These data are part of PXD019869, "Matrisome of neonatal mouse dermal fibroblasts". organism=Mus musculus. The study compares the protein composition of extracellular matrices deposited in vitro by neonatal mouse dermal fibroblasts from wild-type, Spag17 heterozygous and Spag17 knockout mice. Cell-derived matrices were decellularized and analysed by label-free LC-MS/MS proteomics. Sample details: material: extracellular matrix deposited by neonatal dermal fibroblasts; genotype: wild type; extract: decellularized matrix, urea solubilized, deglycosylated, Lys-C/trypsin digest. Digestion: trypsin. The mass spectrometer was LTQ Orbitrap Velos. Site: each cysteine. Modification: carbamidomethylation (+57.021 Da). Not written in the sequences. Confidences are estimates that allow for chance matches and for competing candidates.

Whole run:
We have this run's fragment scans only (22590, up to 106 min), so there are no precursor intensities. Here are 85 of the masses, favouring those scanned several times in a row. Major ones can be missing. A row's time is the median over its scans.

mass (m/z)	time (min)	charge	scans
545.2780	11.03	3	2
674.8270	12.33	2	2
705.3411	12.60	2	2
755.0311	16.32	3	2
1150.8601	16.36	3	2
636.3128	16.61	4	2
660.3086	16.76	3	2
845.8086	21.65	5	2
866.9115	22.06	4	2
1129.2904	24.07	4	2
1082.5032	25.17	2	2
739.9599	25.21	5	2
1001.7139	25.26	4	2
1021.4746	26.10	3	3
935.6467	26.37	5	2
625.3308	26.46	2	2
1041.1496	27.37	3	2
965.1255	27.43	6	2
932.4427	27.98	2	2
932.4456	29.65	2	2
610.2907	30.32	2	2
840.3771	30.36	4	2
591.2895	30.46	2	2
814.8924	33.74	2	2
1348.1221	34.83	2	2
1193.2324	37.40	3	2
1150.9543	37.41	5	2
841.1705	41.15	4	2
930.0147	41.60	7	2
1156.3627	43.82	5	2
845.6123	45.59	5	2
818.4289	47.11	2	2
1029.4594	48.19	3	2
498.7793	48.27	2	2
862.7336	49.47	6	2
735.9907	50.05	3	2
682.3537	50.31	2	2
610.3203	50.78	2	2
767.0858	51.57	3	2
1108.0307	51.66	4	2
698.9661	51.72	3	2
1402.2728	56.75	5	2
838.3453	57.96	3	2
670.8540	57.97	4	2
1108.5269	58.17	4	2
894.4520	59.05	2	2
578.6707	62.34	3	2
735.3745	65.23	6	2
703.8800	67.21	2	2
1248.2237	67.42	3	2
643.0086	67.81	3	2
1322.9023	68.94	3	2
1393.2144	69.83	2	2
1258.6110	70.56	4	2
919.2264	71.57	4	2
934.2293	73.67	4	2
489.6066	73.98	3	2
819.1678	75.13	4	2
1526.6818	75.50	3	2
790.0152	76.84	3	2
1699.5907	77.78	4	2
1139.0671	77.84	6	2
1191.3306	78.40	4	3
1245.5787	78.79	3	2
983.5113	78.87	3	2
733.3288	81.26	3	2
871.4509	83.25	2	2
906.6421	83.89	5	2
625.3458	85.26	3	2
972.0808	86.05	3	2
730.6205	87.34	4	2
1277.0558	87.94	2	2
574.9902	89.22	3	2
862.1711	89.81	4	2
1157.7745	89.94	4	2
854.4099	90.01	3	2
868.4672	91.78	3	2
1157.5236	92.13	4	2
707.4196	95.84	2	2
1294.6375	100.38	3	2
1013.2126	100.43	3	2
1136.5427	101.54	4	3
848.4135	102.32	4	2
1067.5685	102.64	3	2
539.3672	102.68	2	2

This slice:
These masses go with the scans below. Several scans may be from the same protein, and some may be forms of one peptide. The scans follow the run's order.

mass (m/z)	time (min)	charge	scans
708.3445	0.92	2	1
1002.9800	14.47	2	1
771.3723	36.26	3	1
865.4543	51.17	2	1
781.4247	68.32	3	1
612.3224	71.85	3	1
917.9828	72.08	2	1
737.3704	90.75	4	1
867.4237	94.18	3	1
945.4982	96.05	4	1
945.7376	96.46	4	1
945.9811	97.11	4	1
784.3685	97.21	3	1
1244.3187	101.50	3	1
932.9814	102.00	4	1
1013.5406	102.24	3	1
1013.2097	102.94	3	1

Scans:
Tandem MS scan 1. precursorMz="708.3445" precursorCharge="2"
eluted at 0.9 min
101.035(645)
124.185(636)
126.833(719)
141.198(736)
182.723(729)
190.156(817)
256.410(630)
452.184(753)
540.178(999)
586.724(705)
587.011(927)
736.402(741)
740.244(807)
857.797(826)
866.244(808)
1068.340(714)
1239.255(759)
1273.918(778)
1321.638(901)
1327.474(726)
Possible peptides: none found

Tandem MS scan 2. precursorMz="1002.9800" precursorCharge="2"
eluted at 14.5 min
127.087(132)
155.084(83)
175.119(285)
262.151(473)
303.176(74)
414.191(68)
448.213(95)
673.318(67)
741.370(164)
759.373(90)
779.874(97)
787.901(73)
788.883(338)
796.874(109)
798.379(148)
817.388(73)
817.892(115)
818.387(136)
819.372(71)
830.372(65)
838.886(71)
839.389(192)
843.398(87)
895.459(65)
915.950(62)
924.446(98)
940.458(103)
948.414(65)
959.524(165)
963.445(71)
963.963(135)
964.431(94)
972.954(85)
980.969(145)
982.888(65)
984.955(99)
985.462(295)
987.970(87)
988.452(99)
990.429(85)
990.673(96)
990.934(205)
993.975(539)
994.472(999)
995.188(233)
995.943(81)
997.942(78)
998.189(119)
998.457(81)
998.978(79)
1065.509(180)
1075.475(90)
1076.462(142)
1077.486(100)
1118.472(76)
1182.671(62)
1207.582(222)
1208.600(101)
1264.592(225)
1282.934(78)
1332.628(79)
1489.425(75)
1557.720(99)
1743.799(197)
Possible peptides:
1) GTGSQGPRGPP[Oxidation]GPP[Oxidation]GPQGESR | 0.65
2) GTGSQGPRGP[Oxidation]PGPP[Oxidation]GPQGESR | 0.10
From: Collagen alpha-1(XII) chain (Col12a1, Q60847), if the peptide is right
Peak assignments (first sequence):
y1 175.12
y2 262.15
y4 448.21
y6 673.32
b8 741.37
y15(2+) 759.37
y16(2+) 787.90
b9 798.38
y8 843.40
y9 940.46
p-H2O(2+) 993.98
p-NH3(2+) 994.47
b12 1065.51
y12 1207.58
y13 1264.59
b15 1332.63
b17 1557.72
b19 1743.80

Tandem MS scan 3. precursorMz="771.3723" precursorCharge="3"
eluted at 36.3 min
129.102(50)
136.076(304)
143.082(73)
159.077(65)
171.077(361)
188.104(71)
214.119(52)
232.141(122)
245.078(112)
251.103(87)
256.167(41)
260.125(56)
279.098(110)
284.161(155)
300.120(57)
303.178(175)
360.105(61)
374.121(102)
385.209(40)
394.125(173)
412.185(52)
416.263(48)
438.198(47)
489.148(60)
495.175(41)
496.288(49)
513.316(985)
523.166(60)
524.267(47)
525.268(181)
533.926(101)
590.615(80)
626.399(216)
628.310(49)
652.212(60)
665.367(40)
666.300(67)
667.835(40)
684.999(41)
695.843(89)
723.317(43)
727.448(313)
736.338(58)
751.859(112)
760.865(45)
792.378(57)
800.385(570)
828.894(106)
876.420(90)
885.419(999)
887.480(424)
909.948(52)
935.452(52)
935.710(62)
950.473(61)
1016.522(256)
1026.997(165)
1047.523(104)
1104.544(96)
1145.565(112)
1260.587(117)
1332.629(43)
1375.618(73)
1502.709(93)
Possible peptides:
1) TGTP[Oxidation]GLP[Oxidation]GPP[Oxidation]GPMGPP[Oxidation]GDRGFTGK | 0.35
From: Collagen alpha-1(XII) chain (Col12a1, Q60847), if the peptide is right
Peak assignments:
y1-H2O 129.10
b2 159.08
b3 260.13
int(P[Oxidation]GL) 284.16
int(TP[Oxidation]GL) 385.21
b5-H2O 412.19
int(P[Oxidation]GPP[Oxidation]G) 438.20
y10(2+) 524.27
b6-H2O 525.27
y21(3+) 685.00
y15(2+) 751.86
y16(2+) 800.39
y17(2+) 828.89
y18-H2O(2+) 876.42
y18(2+) 885.42
y9 950.47
y21(2+) 1027.00
y10 1047.52
y11 1104.54
y13 1332.63
y15 1502.71

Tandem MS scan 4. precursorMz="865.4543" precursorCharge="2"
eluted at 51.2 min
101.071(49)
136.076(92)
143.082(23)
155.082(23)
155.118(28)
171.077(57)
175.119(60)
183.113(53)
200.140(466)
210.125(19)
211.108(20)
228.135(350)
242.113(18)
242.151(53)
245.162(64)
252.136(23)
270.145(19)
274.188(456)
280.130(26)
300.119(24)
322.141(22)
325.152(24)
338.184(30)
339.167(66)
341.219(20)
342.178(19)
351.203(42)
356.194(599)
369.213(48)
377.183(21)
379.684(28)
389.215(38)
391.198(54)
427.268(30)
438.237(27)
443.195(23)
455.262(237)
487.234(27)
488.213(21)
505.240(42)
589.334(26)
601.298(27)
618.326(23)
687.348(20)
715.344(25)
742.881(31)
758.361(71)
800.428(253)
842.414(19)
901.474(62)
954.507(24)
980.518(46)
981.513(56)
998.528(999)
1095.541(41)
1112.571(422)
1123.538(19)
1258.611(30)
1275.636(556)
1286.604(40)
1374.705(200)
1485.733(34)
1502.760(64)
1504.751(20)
Possible peptides:
1) NIQVYNPTPNSLDVR | 0.90
From: Collagen alpha-1(XII) chain (Col12a1, Q60847)
Peak assignments:
Imm-Q 101.07
Imm-Y 136.08
y1 175.12
a2 200.14
b2-H2O 210.13
b2-NH3 211.11
b2 228.14
int(IQ) 242.15
y2 274.19
b3-H2O 338.18
b3-NH3 339.17
int(IQV) 341.22
b3 356.19
int(VYN) 377.18
y3 389.22
int(QVY) 391.20
a4 427.27
b4-NH3 438.24
b4 455.26
int(QVYN) 505.24
y5 589.33
b5-NH3 601.30
b5 618.33
b6-NH3 715.34
y13-H2O(2+) 742.88
y7 800.43
y8 901.47
y9-H2O 980.52
y9-H2O M+1 981.51
y9 998.53
y10-NH3 1095.54
y10 1112.57
y11-NH3 1258.61
y11 1275.64
y12 1374.71
y13-NH3 1485.73
y13 1502.76

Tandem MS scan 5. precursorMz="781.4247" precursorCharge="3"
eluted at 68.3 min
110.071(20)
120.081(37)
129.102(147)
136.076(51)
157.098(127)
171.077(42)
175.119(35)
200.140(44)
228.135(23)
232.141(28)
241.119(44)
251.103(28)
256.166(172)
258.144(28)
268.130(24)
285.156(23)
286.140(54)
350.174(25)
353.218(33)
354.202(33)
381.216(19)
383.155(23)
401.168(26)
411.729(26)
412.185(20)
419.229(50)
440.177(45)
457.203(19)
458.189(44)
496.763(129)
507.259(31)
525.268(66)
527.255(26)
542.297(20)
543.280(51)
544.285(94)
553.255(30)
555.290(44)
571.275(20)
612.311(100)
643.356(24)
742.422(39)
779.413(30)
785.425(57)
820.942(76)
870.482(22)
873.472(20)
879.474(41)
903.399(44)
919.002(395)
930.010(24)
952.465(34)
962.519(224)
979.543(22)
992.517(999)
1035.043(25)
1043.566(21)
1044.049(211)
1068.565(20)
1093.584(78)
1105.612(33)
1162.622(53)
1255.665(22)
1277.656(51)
Possible peptides:
1) [Carbamyl]-IVYSPVAGTRPSESIVVPGNTR | 0.85
From: Collagen alpha-1(XII) chain (Col12a1, Q60847)
Peak assignments:
a1 129.10
Imm-Y 136.08
b1 157.10
y1 175.12
int(VAG) 228.14
int(YS) 251.10
b2 256.17
int(VYS) 350.17
int(VVPG) 353.22
int(PSES) 401.17
b3 419.23
y5-NH3 527.26
y5 544.29
y6 643.36
y7 742.42
y15(2+) 785.43
y16(2+) 820.94
y17(2+) 870.48
y18(2+) 919.00
y19(2+) 962.52
y20-H2O(2+) 1035.04
y20(2+) 1044.05
y21(2+) 1093.58
y12 1255.67

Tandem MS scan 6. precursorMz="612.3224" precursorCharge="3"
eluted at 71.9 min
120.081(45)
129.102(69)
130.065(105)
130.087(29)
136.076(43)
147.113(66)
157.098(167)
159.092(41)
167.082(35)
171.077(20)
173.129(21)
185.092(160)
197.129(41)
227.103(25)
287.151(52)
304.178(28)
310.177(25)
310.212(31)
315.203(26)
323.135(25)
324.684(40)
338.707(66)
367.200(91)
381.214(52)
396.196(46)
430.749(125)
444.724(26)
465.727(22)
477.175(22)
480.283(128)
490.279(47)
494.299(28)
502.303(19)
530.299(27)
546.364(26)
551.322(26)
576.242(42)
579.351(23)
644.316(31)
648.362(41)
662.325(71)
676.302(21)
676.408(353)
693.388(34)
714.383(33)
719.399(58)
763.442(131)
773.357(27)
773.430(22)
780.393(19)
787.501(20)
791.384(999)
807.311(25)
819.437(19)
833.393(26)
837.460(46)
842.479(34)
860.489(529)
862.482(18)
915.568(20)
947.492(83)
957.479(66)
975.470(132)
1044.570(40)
Possible peptides:
1) FRVSWDPSPSPVLGYK | 0.99
From: Collagen alpha-1(XII) chain (Col12a1, Q60847)
Peak assignments:
Imm-F 120.08
y1-H2O 129.10
y1-NH3 130.09
Imm-Y 136.08
y1 147.11
int(PS-CO) 157.10
Imm-W 159.09
int(PS-H2O) 167.08
int(PS) 185.09
int(PV) 197.13
b2-NH3 287.15
b2 304.18
y2 310.18
int(PVL) 310.21
y6(2+) 338.71
y3 367.20
int(PSPV) 381.21
b6(2+) 396.20
y8(2+) 430.75
b7(2+) 444.72
y4 480.28
b4 490.28
int(PSPVL) 494.30
int(PVLGY) 530.30
int(PSPVLG) 551.32
y5 579.35
y6 676.41
y7 763.44
b6 791.38
y8-H2O 842.48
y8 860.49
b8 975.47
y10 1044.57

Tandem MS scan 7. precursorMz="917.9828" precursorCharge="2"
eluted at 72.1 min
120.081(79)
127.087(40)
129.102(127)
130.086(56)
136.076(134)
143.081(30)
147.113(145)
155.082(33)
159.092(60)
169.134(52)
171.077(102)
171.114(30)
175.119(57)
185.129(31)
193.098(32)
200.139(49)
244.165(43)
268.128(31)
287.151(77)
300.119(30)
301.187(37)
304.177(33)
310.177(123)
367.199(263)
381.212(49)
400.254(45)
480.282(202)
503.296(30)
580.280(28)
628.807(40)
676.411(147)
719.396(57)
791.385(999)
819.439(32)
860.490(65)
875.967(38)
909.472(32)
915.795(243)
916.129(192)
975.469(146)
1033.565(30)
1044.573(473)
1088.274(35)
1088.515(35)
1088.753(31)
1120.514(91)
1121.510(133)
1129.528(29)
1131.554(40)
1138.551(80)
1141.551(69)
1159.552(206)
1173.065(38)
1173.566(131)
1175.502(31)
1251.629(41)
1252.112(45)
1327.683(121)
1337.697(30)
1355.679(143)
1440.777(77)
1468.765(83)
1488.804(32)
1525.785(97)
Same neutral mass as scan 6, at another charge and at about the same time. Shared peaks include that scan's b8, y1, y2, y3, y4, y6, y8 and y10.
Possible peptides:
1) FRVSWDPSPSPVLGYK | 0.99
From: Collagen alpha-1(XII) chain (Col12a1, Q60847)
Peak assignments:
Imm-F 120.08
y1-H2O 129.10
y1-NH3 130.09
Imm-Y 136.08
y1 147.11
Imm-W 159.09
int(LG) 171.11
b2-NH3 287.15
int(DPS) 300.12
b2 304.18
y2 310.18
y3 367.20
int(PSPV) 381.21
y4 480.28
b10(2+) 580.28
b11(2+) 628.81
y6 676.41
b6 791.39
y8 860.49
p-NH3(2+) 909.47
b8 975.47
y10 1044.57
a10 1131.55
b10-H2O 1141.55
b10 1159.55
a12 1327.68
b12 1355.68
b13 1468.77
b14 1525.79

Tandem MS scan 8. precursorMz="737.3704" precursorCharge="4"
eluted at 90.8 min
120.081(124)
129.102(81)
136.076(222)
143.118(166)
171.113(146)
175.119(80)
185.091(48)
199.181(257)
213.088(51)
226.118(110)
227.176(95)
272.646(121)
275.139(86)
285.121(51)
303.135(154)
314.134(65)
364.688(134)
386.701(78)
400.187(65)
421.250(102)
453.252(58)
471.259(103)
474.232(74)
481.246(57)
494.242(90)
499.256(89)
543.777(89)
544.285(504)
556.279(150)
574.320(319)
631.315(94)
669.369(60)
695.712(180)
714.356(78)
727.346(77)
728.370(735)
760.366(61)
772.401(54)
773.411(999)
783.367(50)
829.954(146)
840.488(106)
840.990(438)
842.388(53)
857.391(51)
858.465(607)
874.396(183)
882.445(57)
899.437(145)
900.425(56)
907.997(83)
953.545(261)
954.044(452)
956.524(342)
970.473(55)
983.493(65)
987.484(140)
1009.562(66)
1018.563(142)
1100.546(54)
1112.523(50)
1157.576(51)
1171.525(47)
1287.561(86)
Possible peptides:
1) LIPDTPYSVNIVALYSDGEGNPSPSQGR | 0.90
From: Collagen alpha-1(XII) chain (Col12a1, Q60847)
Peak assignments:
Imm-Y 136.08
y1 175.12
a2 199.18
b2 227.18
y5(2+) 272.65
int(PDT) 314.13
y7(2+) 364.69
int(SPSQ) 400.19
b4-H2O 421.25
y5 544.29
y6 631.32
y7 728.37
y9 899.44
y13 1287.56

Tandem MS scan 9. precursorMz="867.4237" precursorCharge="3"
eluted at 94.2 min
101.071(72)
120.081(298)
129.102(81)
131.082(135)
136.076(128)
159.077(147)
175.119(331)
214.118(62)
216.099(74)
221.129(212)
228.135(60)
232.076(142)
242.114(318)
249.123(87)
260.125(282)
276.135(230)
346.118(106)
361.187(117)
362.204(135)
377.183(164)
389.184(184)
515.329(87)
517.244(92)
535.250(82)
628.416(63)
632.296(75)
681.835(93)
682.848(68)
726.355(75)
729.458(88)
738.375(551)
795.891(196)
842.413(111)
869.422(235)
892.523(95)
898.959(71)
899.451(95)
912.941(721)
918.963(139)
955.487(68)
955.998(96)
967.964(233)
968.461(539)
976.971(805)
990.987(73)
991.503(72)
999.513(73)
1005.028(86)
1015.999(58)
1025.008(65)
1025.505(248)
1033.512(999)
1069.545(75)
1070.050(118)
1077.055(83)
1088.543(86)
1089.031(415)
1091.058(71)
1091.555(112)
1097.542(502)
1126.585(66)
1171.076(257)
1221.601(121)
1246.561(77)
Possible peptides:
1) SATFQIQSFDIVCSPVWTSRDR | 0.99
From: Collagen alpha-1(XII) chain (Col12a1, Q60847)
Peak assignments:
Imm-Q 101.07
Imm-F 120.08
a2 131.08
b2 159.08
y1 175.12
int(QS) 216.10
int(TF-CO) 221.13
b3-H2O 242.11
int(TF) 249.12
b3 260.13
int(FQ) 276.14
int(TFQ) 377.18
b4-H2O 389.18
b5-H2O 517.24
b5 535.25
y10(2+) 632.30
y11(2+) 681.84
y12(2+) 738.38
y13(2+) 795.89
y14(2+) 869.42
y15(2+) 912.94
y16-H2O(2+) 967.96
y16-NH3(2+) 968.46
y16(2+) 976.97
y8-NH3 999.51
y17-NH3(2+) 1025.01
y17(2+) 1033.51
y18-H2O(2+) 1088.54
y18-NH3(2+) 1089.03
y18(2+) 1097.54
y19(2+) 1171.08
y20(2+) 1221.60
y10-NH3 1246.56

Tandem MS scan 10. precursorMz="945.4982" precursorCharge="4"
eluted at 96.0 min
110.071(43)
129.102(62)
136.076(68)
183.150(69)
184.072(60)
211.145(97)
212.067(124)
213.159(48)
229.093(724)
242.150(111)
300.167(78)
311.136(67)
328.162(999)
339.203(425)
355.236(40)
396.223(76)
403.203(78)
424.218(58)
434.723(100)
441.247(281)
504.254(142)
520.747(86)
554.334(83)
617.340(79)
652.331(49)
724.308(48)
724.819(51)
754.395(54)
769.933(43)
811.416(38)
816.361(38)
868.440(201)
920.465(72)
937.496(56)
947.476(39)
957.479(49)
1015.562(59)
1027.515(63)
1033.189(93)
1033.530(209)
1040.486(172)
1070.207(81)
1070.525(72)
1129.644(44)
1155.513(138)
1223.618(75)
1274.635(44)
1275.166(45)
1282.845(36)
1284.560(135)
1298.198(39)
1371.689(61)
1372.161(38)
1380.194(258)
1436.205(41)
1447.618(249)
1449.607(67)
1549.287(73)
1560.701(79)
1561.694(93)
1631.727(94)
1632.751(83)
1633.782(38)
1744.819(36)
Possible peptides:
1) NNVILQPLQPDTPYKITVIAIYEDGDGGHLTGNGR | 0.90
From: Collagen alpha-1(XII) chain (Col12a1, Q60847)
Peak assignments:
Imm-H 110.07
Imm-Y 136.08
int(PL-CO) 183.15
int(PL) 211.15
b2-NH3 212.07
int(VI) 213.16
b2 229.09
int(LQ) 242.15
a3 300.17
b3-NH3 311.14
b3 328.16
int(LQP) 339.20
int(ILQ) 355.24
y4 403.20
b4-NH3 424.22
y9(2+) 434.72
b4 441.25
y5 504.25
y11(2+) 520.75
b5 554.33
y6 617.34
int(PLQPDT) 652.33
y14(2+) 724.31
y7 754.40
y8 811.42
y16(2+) 816.36
y9 868.44
y26(3+) 920.47
y29(3+) 1033.19
y29(3+) M+1 1033.53
y11 1040.49
y12 1155.51
y23(2+) 1223.62
y13 1284.56
y26-NH3(2+) 1371.69
y26(2+) 1380.19
y14 1447.62
y29(2+) 1549.29
y15 1560.70
y15 M+1 1561.69
y16 1631.73
y17 1744.82

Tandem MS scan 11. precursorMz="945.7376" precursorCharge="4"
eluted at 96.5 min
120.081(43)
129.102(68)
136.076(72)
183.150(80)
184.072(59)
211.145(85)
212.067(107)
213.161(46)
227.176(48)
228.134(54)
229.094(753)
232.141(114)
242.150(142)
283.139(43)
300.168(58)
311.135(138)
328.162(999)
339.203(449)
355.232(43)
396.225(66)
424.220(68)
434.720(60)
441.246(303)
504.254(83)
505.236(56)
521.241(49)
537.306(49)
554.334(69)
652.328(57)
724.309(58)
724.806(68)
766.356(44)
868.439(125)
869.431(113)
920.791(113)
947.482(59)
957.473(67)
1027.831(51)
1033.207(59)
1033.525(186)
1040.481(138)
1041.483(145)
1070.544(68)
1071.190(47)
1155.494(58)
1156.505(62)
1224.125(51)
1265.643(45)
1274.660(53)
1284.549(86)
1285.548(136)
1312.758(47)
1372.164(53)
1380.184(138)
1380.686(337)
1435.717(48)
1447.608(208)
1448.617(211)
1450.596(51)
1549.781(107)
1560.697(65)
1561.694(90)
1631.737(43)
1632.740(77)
Relative to scan 10, this peptide measures about 0.96 Da heavier. Shared peaks include scan 10's b2, b3, b4 and b5. Moved by the same mass, divided by the ion's charge: scan 10's y26(2+) to 1380.69, y26(3+) to 920.79, y29(2+) to 1549.78, y29(3+) to 1033.53.
Possible peptides:
1) NNVILQPLQPDTPYKITVIAIYEDGDGGHLTGN[Deamidated]GR | 0.60
From: Collagen alpha-1(XII) chain (Col12a1, Q60847), if the peptide is right
Peak assignments:
Imm-Y 136.08
int(PL-CO) 183.15
int(PL) 211.15
b2-NH3 212.07
int(VI) 213.16
int(IL) 227.18
b2 229.09
y2 232.14
int(LQ) 242.15
a3 300.17
b3-NH3 311.14
b3 328.16
int(LQP) 339.20
b4-NH3 424.22
b4 441.25
y5 505.24
y11(2+) 521.24
b5-NH3 537.31
b5 554.33
y14(2+) 724.81
y9 869.43
y26(3+) 920.79
y29(3+) 1033.53
y11 1041.48
y12 1156.51
y23(2+) 1224.13
y24-H2O(2+) 1265.64
y24(2+) 1274.66
y13 1285.55
y26-NH3(2+) 1372.16
y26(2+) 1380.69
y27-H2O(2+) 1435.72
y14 1448.62
y29(2+) 1549.78
y15 1561.69
y16 1632.74

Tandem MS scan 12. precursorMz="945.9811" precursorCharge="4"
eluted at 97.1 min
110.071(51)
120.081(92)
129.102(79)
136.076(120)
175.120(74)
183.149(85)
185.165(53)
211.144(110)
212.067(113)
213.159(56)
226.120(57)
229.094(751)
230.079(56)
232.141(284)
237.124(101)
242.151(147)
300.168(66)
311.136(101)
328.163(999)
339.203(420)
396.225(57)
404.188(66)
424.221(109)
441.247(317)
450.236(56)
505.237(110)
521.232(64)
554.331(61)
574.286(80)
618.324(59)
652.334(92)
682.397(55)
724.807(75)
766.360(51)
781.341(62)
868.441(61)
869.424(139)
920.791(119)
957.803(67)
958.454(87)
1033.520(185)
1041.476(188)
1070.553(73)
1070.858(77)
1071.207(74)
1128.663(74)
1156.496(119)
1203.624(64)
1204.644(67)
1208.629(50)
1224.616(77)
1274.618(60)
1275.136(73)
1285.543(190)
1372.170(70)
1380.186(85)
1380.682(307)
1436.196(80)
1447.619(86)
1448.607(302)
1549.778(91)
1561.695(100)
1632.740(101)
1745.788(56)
Possible peptides:
1) NNVILQPLQPDTPYKITVIAIYEDGDGGHLTGN[Deamidated]GR isolated at M+1 | 0.75
2) NNVILQPLQ[Deamidated]PDTPYKITVIAIYEDGDGGHLTGN[Deamidated]GR | 0.05
3) NNVILQ[Deamidated]PLQPDTPYKITVIAIYEDGDGGHLTGN[Deamidated]GR | 0.05
From: Collagen alpha-1(XII) chain (Col12a1, Q60847)
Peak assignments (first sequence):
Imm-H 110.07
Imm-Y 136.08
y1 175.12
int(PL-CO) 183.15
int(VI-CO) 185.17
int(PL) 211.14
b2-NH3 212.07
int(VI) 213.16
int(QP) 226.12
b2 229.09
int(GDG) 230.08
y2 232.14
int(LQ) 242.15
a3 300.17
b3-NH3 311.14
b3 328.16
int(LQP) 339.20
y4 404.19
b4-NH3 424.22
b4 441.25
y5 505.24
b5 554.33
y6 618.32
int(PLQPDT) 652.33
b6 682.40
y14(2+) 724.81
y15(2+) 781.34
y9 869.42
y26(3+) 920.79
y29(3+) 1033.52
y11 1041.48
y12 1156.50
y13 1285.54
y26-NH3(2+) 1372.17
y26(2+) 1380.68
y27-NH3(2+) 1436.20
y14 1448.61
y29(2+) 1549.78
y15 1561.70
y16 1632.74

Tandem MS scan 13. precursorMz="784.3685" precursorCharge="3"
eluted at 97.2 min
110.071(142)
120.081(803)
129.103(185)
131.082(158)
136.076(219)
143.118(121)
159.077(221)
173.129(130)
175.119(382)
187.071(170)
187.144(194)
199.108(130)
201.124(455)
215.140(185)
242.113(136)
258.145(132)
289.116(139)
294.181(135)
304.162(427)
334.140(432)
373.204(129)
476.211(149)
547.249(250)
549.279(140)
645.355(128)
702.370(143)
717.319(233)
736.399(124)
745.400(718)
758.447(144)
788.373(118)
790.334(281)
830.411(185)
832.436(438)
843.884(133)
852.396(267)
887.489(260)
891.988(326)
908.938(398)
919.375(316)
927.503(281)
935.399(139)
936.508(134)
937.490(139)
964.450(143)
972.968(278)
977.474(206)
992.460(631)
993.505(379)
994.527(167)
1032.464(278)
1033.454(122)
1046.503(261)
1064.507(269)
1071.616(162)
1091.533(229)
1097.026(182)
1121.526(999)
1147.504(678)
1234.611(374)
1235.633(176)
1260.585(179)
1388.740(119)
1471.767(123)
Against scan 9, the neutral mass is about 249.17 Da lighter. The peaks in common include that scan's b2 and y1. Moved by the same mass, divided by the ion's charge: scan 9's y15(2+) to 788.37 (y13(2+) here), y16(2+) to 852.40 (y14(2+) here), y17(2+) to 908.94 (y15(2+) here), y18(2+) to 972.97 (y16(2+) here), y19(2+) to 1046.50 (y17(2+) here).
Possible peptides:
1) SATFQIQSFDIVCSPVWTSR plus a sodium ion in place of a proton (+21.982 Da), site not determined | 0.90
From: Collagen alpha-1(XII) chain (Col12a1, Q60847)
Peak assignments:
Imm-F 120.08
a2 131.08
b2 159.08
y1 175.12
b3-H2O 242.11
y6(2+) 373.20
y4 549.28
y6 745.40
y13(2+) 788.37
y7 832.44
y14-NH3(2+) 843.88
y14(2+) 852.40
y15(2+) 908.94
y16-NH3(2+) 964.45
y16(2+) 972.97
y8 992.46
y17(2+) 1046.50
y9 1091.53
y18(2+) 1097.03
b10 1147.50
b11 1260.59

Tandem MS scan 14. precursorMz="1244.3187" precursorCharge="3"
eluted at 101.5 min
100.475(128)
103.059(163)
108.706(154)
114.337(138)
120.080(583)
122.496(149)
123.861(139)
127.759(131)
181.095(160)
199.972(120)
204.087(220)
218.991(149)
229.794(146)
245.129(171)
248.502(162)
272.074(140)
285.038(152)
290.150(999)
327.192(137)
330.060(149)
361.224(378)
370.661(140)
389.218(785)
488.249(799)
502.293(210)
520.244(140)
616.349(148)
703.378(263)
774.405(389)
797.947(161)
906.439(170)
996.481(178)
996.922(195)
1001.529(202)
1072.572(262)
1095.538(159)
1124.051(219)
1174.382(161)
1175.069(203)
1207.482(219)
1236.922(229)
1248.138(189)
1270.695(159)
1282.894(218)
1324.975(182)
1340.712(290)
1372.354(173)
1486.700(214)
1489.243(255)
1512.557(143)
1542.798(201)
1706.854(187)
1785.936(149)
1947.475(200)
Possible peptides:
1) AAFVIQQSGFSVFVVGVADVDYNELANIASKPSER isolated at M+3 | 0.85
From: Collagen alpha-1(XII) chain (Col12a1, Q60847)
Peak assignments:
Imm-F 120.08
b3 290.15
a4 361.22
b4 389.22
y4 488.25
b5 502.29
y5 616.35
y6 703.38
y7 774.41
y18(2+) 996.48
y9 1001.53
y10 1072.57
y21(2+) 1124.05
y15 1706.85

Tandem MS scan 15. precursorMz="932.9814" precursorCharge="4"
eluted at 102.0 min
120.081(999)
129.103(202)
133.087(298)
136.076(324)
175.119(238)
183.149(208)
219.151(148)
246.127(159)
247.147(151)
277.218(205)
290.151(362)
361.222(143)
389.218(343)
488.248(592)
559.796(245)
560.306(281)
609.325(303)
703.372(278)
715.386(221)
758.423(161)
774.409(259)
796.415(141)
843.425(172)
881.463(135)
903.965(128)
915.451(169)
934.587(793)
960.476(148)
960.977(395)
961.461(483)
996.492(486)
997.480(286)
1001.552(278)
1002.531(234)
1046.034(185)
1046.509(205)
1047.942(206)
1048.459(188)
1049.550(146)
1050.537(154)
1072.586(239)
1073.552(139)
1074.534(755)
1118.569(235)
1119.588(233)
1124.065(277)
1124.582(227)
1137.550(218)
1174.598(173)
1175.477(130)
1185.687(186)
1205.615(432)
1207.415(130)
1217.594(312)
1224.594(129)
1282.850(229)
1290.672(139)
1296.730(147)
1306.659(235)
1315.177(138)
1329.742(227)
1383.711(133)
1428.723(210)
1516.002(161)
Possible peptides:
1) AAFVIQQSGFSVFVVGVADVDYNELANIASKPSER isolated at M+1 | 0.98
From: Collagen alpha-1(XII) chain (Col12a1, Q60847)
Peak assignments:
Imm-F 120.08
Imm-Y 136.08
y1 175.12
int(FV-CO) 219.15
int(FV) 247.15
b3 290.15
a4 361.22
b4 389.22
y4 488.25
y6 703.37
b7 758.42
y7 774.41
y14(2+) 796.42
y17(2+) 960.98
y18(2+) 996.49
y9 1001.55
y19(2+) 1046.03
b10 1049.55
y10 1072.59
y20(2+) 1074.53
b11-H2O 1118.57
y21(2+) 1124.07
y13 1428.72

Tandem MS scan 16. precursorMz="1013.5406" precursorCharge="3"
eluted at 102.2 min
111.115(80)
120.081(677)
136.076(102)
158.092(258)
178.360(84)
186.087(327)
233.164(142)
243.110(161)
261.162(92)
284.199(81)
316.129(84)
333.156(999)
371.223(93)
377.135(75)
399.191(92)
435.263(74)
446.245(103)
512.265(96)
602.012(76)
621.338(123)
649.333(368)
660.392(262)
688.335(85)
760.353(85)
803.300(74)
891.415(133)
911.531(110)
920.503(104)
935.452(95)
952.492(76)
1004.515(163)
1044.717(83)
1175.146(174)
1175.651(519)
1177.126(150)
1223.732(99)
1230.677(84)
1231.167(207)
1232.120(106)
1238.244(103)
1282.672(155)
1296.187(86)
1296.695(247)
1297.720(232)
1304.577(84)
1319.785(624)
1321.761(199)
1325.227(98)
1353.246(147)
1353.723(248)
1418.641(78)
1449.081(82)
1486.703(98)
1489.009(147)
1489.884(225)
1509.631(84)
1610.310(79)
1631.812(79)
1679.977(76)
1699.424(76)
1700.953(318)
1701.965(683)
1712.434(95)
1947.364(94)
Possible peptides:
1) NAFINQPTAELHPN[Deamidated]GLPPSYTIILLFR isolated at M+1 | 0.90
From: Collagen alpha-1(XII) chain (Col12a1, Q60847)
Peak assignments:
Imm-F 120.08
Imm-Y 136.08
a2 158.09
b2 186.09
int(FI-CO) 233.16
int(NQ) 243.11
int(FI) 261.16
b3-NH3 316.13
b3 333.16
int(PTAE) 399.19
b4 446.25
int(PTAELH) 649.33
y11(2+) 660.39
b6 688.34
y21(2+) 1175.65
y22-H2O(2+) 1230.68
y22-NH3(2+) 1231.17
y23(2+) 1296.70
y11 1319.79
y24(2+) 1353.25
y13 1489.88
y15 1701.97

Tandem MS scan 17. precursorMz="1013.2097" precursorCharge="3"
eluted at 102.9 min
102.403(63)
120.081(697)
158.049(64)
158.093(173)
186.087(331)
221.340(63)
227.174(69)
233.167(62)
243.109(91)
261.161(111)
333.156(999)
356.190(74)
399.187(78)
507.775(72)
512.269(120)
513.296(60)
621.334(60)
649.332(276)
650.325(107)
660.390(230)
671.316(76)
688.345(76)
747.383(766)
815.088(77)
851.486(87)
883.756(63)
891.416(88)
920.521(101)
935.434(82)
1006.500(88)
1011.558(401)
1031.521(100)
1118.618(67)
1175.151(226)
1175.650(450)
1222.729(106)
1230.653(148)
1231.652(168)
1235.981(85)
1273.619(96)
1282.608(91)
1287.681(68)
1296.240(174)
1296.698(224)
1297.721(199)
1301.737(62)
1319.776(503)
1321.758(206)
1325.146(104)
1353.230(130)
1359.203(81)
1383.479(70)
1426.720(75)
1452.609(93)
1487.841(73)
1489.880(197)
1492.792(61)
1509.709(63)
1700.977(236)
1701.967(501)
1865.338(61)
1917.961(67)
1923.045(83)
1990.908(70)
Possible peptides:
1) NAFINQPTAELHPN[Deamidated]GLPPSYTIILLFR | 0.90
From: Collagen alpha-1(XII) chain (Col12a1, Q60847)
Peak assignments:
Imm-F 120.08
a2 158.09
b2 186.09
int(II) 227.17
int(FI-CO) 233.17
int(NQ) 243.11
int(FI) 261.16
b3 333.16
int(PTAE) 399.19
int(PTAEL) 512.27
int(PTAELH) 649.33
y11(2+) 660.39
b6-NH3 671.32
b6 688.35
y15(2+) 851.49
y20-NH3(2+) 1118.62
y21(2+) 1175.65
y10 1222.73
y23-H2O(2+) 1287.68
y23(2+) 1296.70
y11 1319.78
y24(2+) 1353.23
y13 1489.88
y15 1701.97

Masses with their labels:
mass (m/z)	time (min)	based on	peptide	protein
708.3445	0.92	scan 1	unknown	-
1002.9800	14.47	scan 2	GTGSQGPRGPP[Oxidation]GPP[Oxidation]GPQGESR (uncertain)	Col12a1, if the peptide is right
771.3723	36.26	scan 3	TGTP[Oxidation]GLP[Oxidation]GPP[Oxidation]GPMGPP[Oxidation]GDRGFTGK (only a guess)	Col12a1, if the peptide is right
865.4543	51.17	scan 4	NIQVYNPTPNSLDVR	Col12a1
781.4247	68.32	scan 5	[Carbamyl]-IVYSPVAGTRPSESIVVPGNTR	Col12a1
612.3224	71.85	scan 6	FRVSWDPSPSPVLGYK	Col12a1
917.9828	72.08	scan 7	FRVSWDPSPSPVLGYK	Col12a1
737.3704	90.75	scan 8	LIPDTPYSVNIVALYSDGEGNPSPSQGR	Col12a1
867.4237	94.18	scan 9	SATFQIQSFDIVCSPVWTSRDR	Col12a1
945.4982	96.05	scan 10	NNVILQPLQPDTPYKITVIAIYEDGDGGHLTGNGR	Col12a1
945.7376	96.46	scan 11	NNVILQPLQPDTPYKITVIAIYEDGDGGHLTGN[Deamidated]GR (uncertain)	Col12a1, if the peptide is right
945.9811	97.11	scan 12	NNVILQPLQPDTPYKITVIAIYEDGDGGHLTGN[Deamidated]GR isolated at M+1 (modification uncertain)	Col12a1
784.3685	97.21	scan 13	SATFQIQSFDIVCSPVWTSR and a sodium ion in place of a proton (+21.982 Da), position not fixed by the fragments	Col12a1
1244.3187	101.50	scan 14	AAFVIQQSGFSVFVVGVADVDYNELANIASKPSER isolated at M+3	Col12a1
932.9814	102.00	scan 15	AAFVIQQSGFSVFVVGVADVDYNELANIASKPSER isolated at M+1	Col12a1
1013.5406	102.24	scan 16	NAFINQPTAELHPN[Deamidated]GLPPSYTIILLFR isolated at M+1	Col12a1
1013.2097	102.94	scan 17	NAFINQPTAELHPN[Deamidated]GLPPSYTIILLFR	Col12a1

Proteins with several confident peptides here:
- Scans 4, 5, 6, 7, 8, 9, 10, 12, 13, 14, 15, 16 and 17: 9 peptides of Collagen alpha-1(XII) chain (Col12a1, Q60847). These scans cover residues 1941-1955, 1968-1989, 1996-2023, 2080-2114, 2134-2149, 2446-2480, 2560-2586 and 2700-2721 of its 3120 residues. Scans 2, 3 and 11 may belong here too.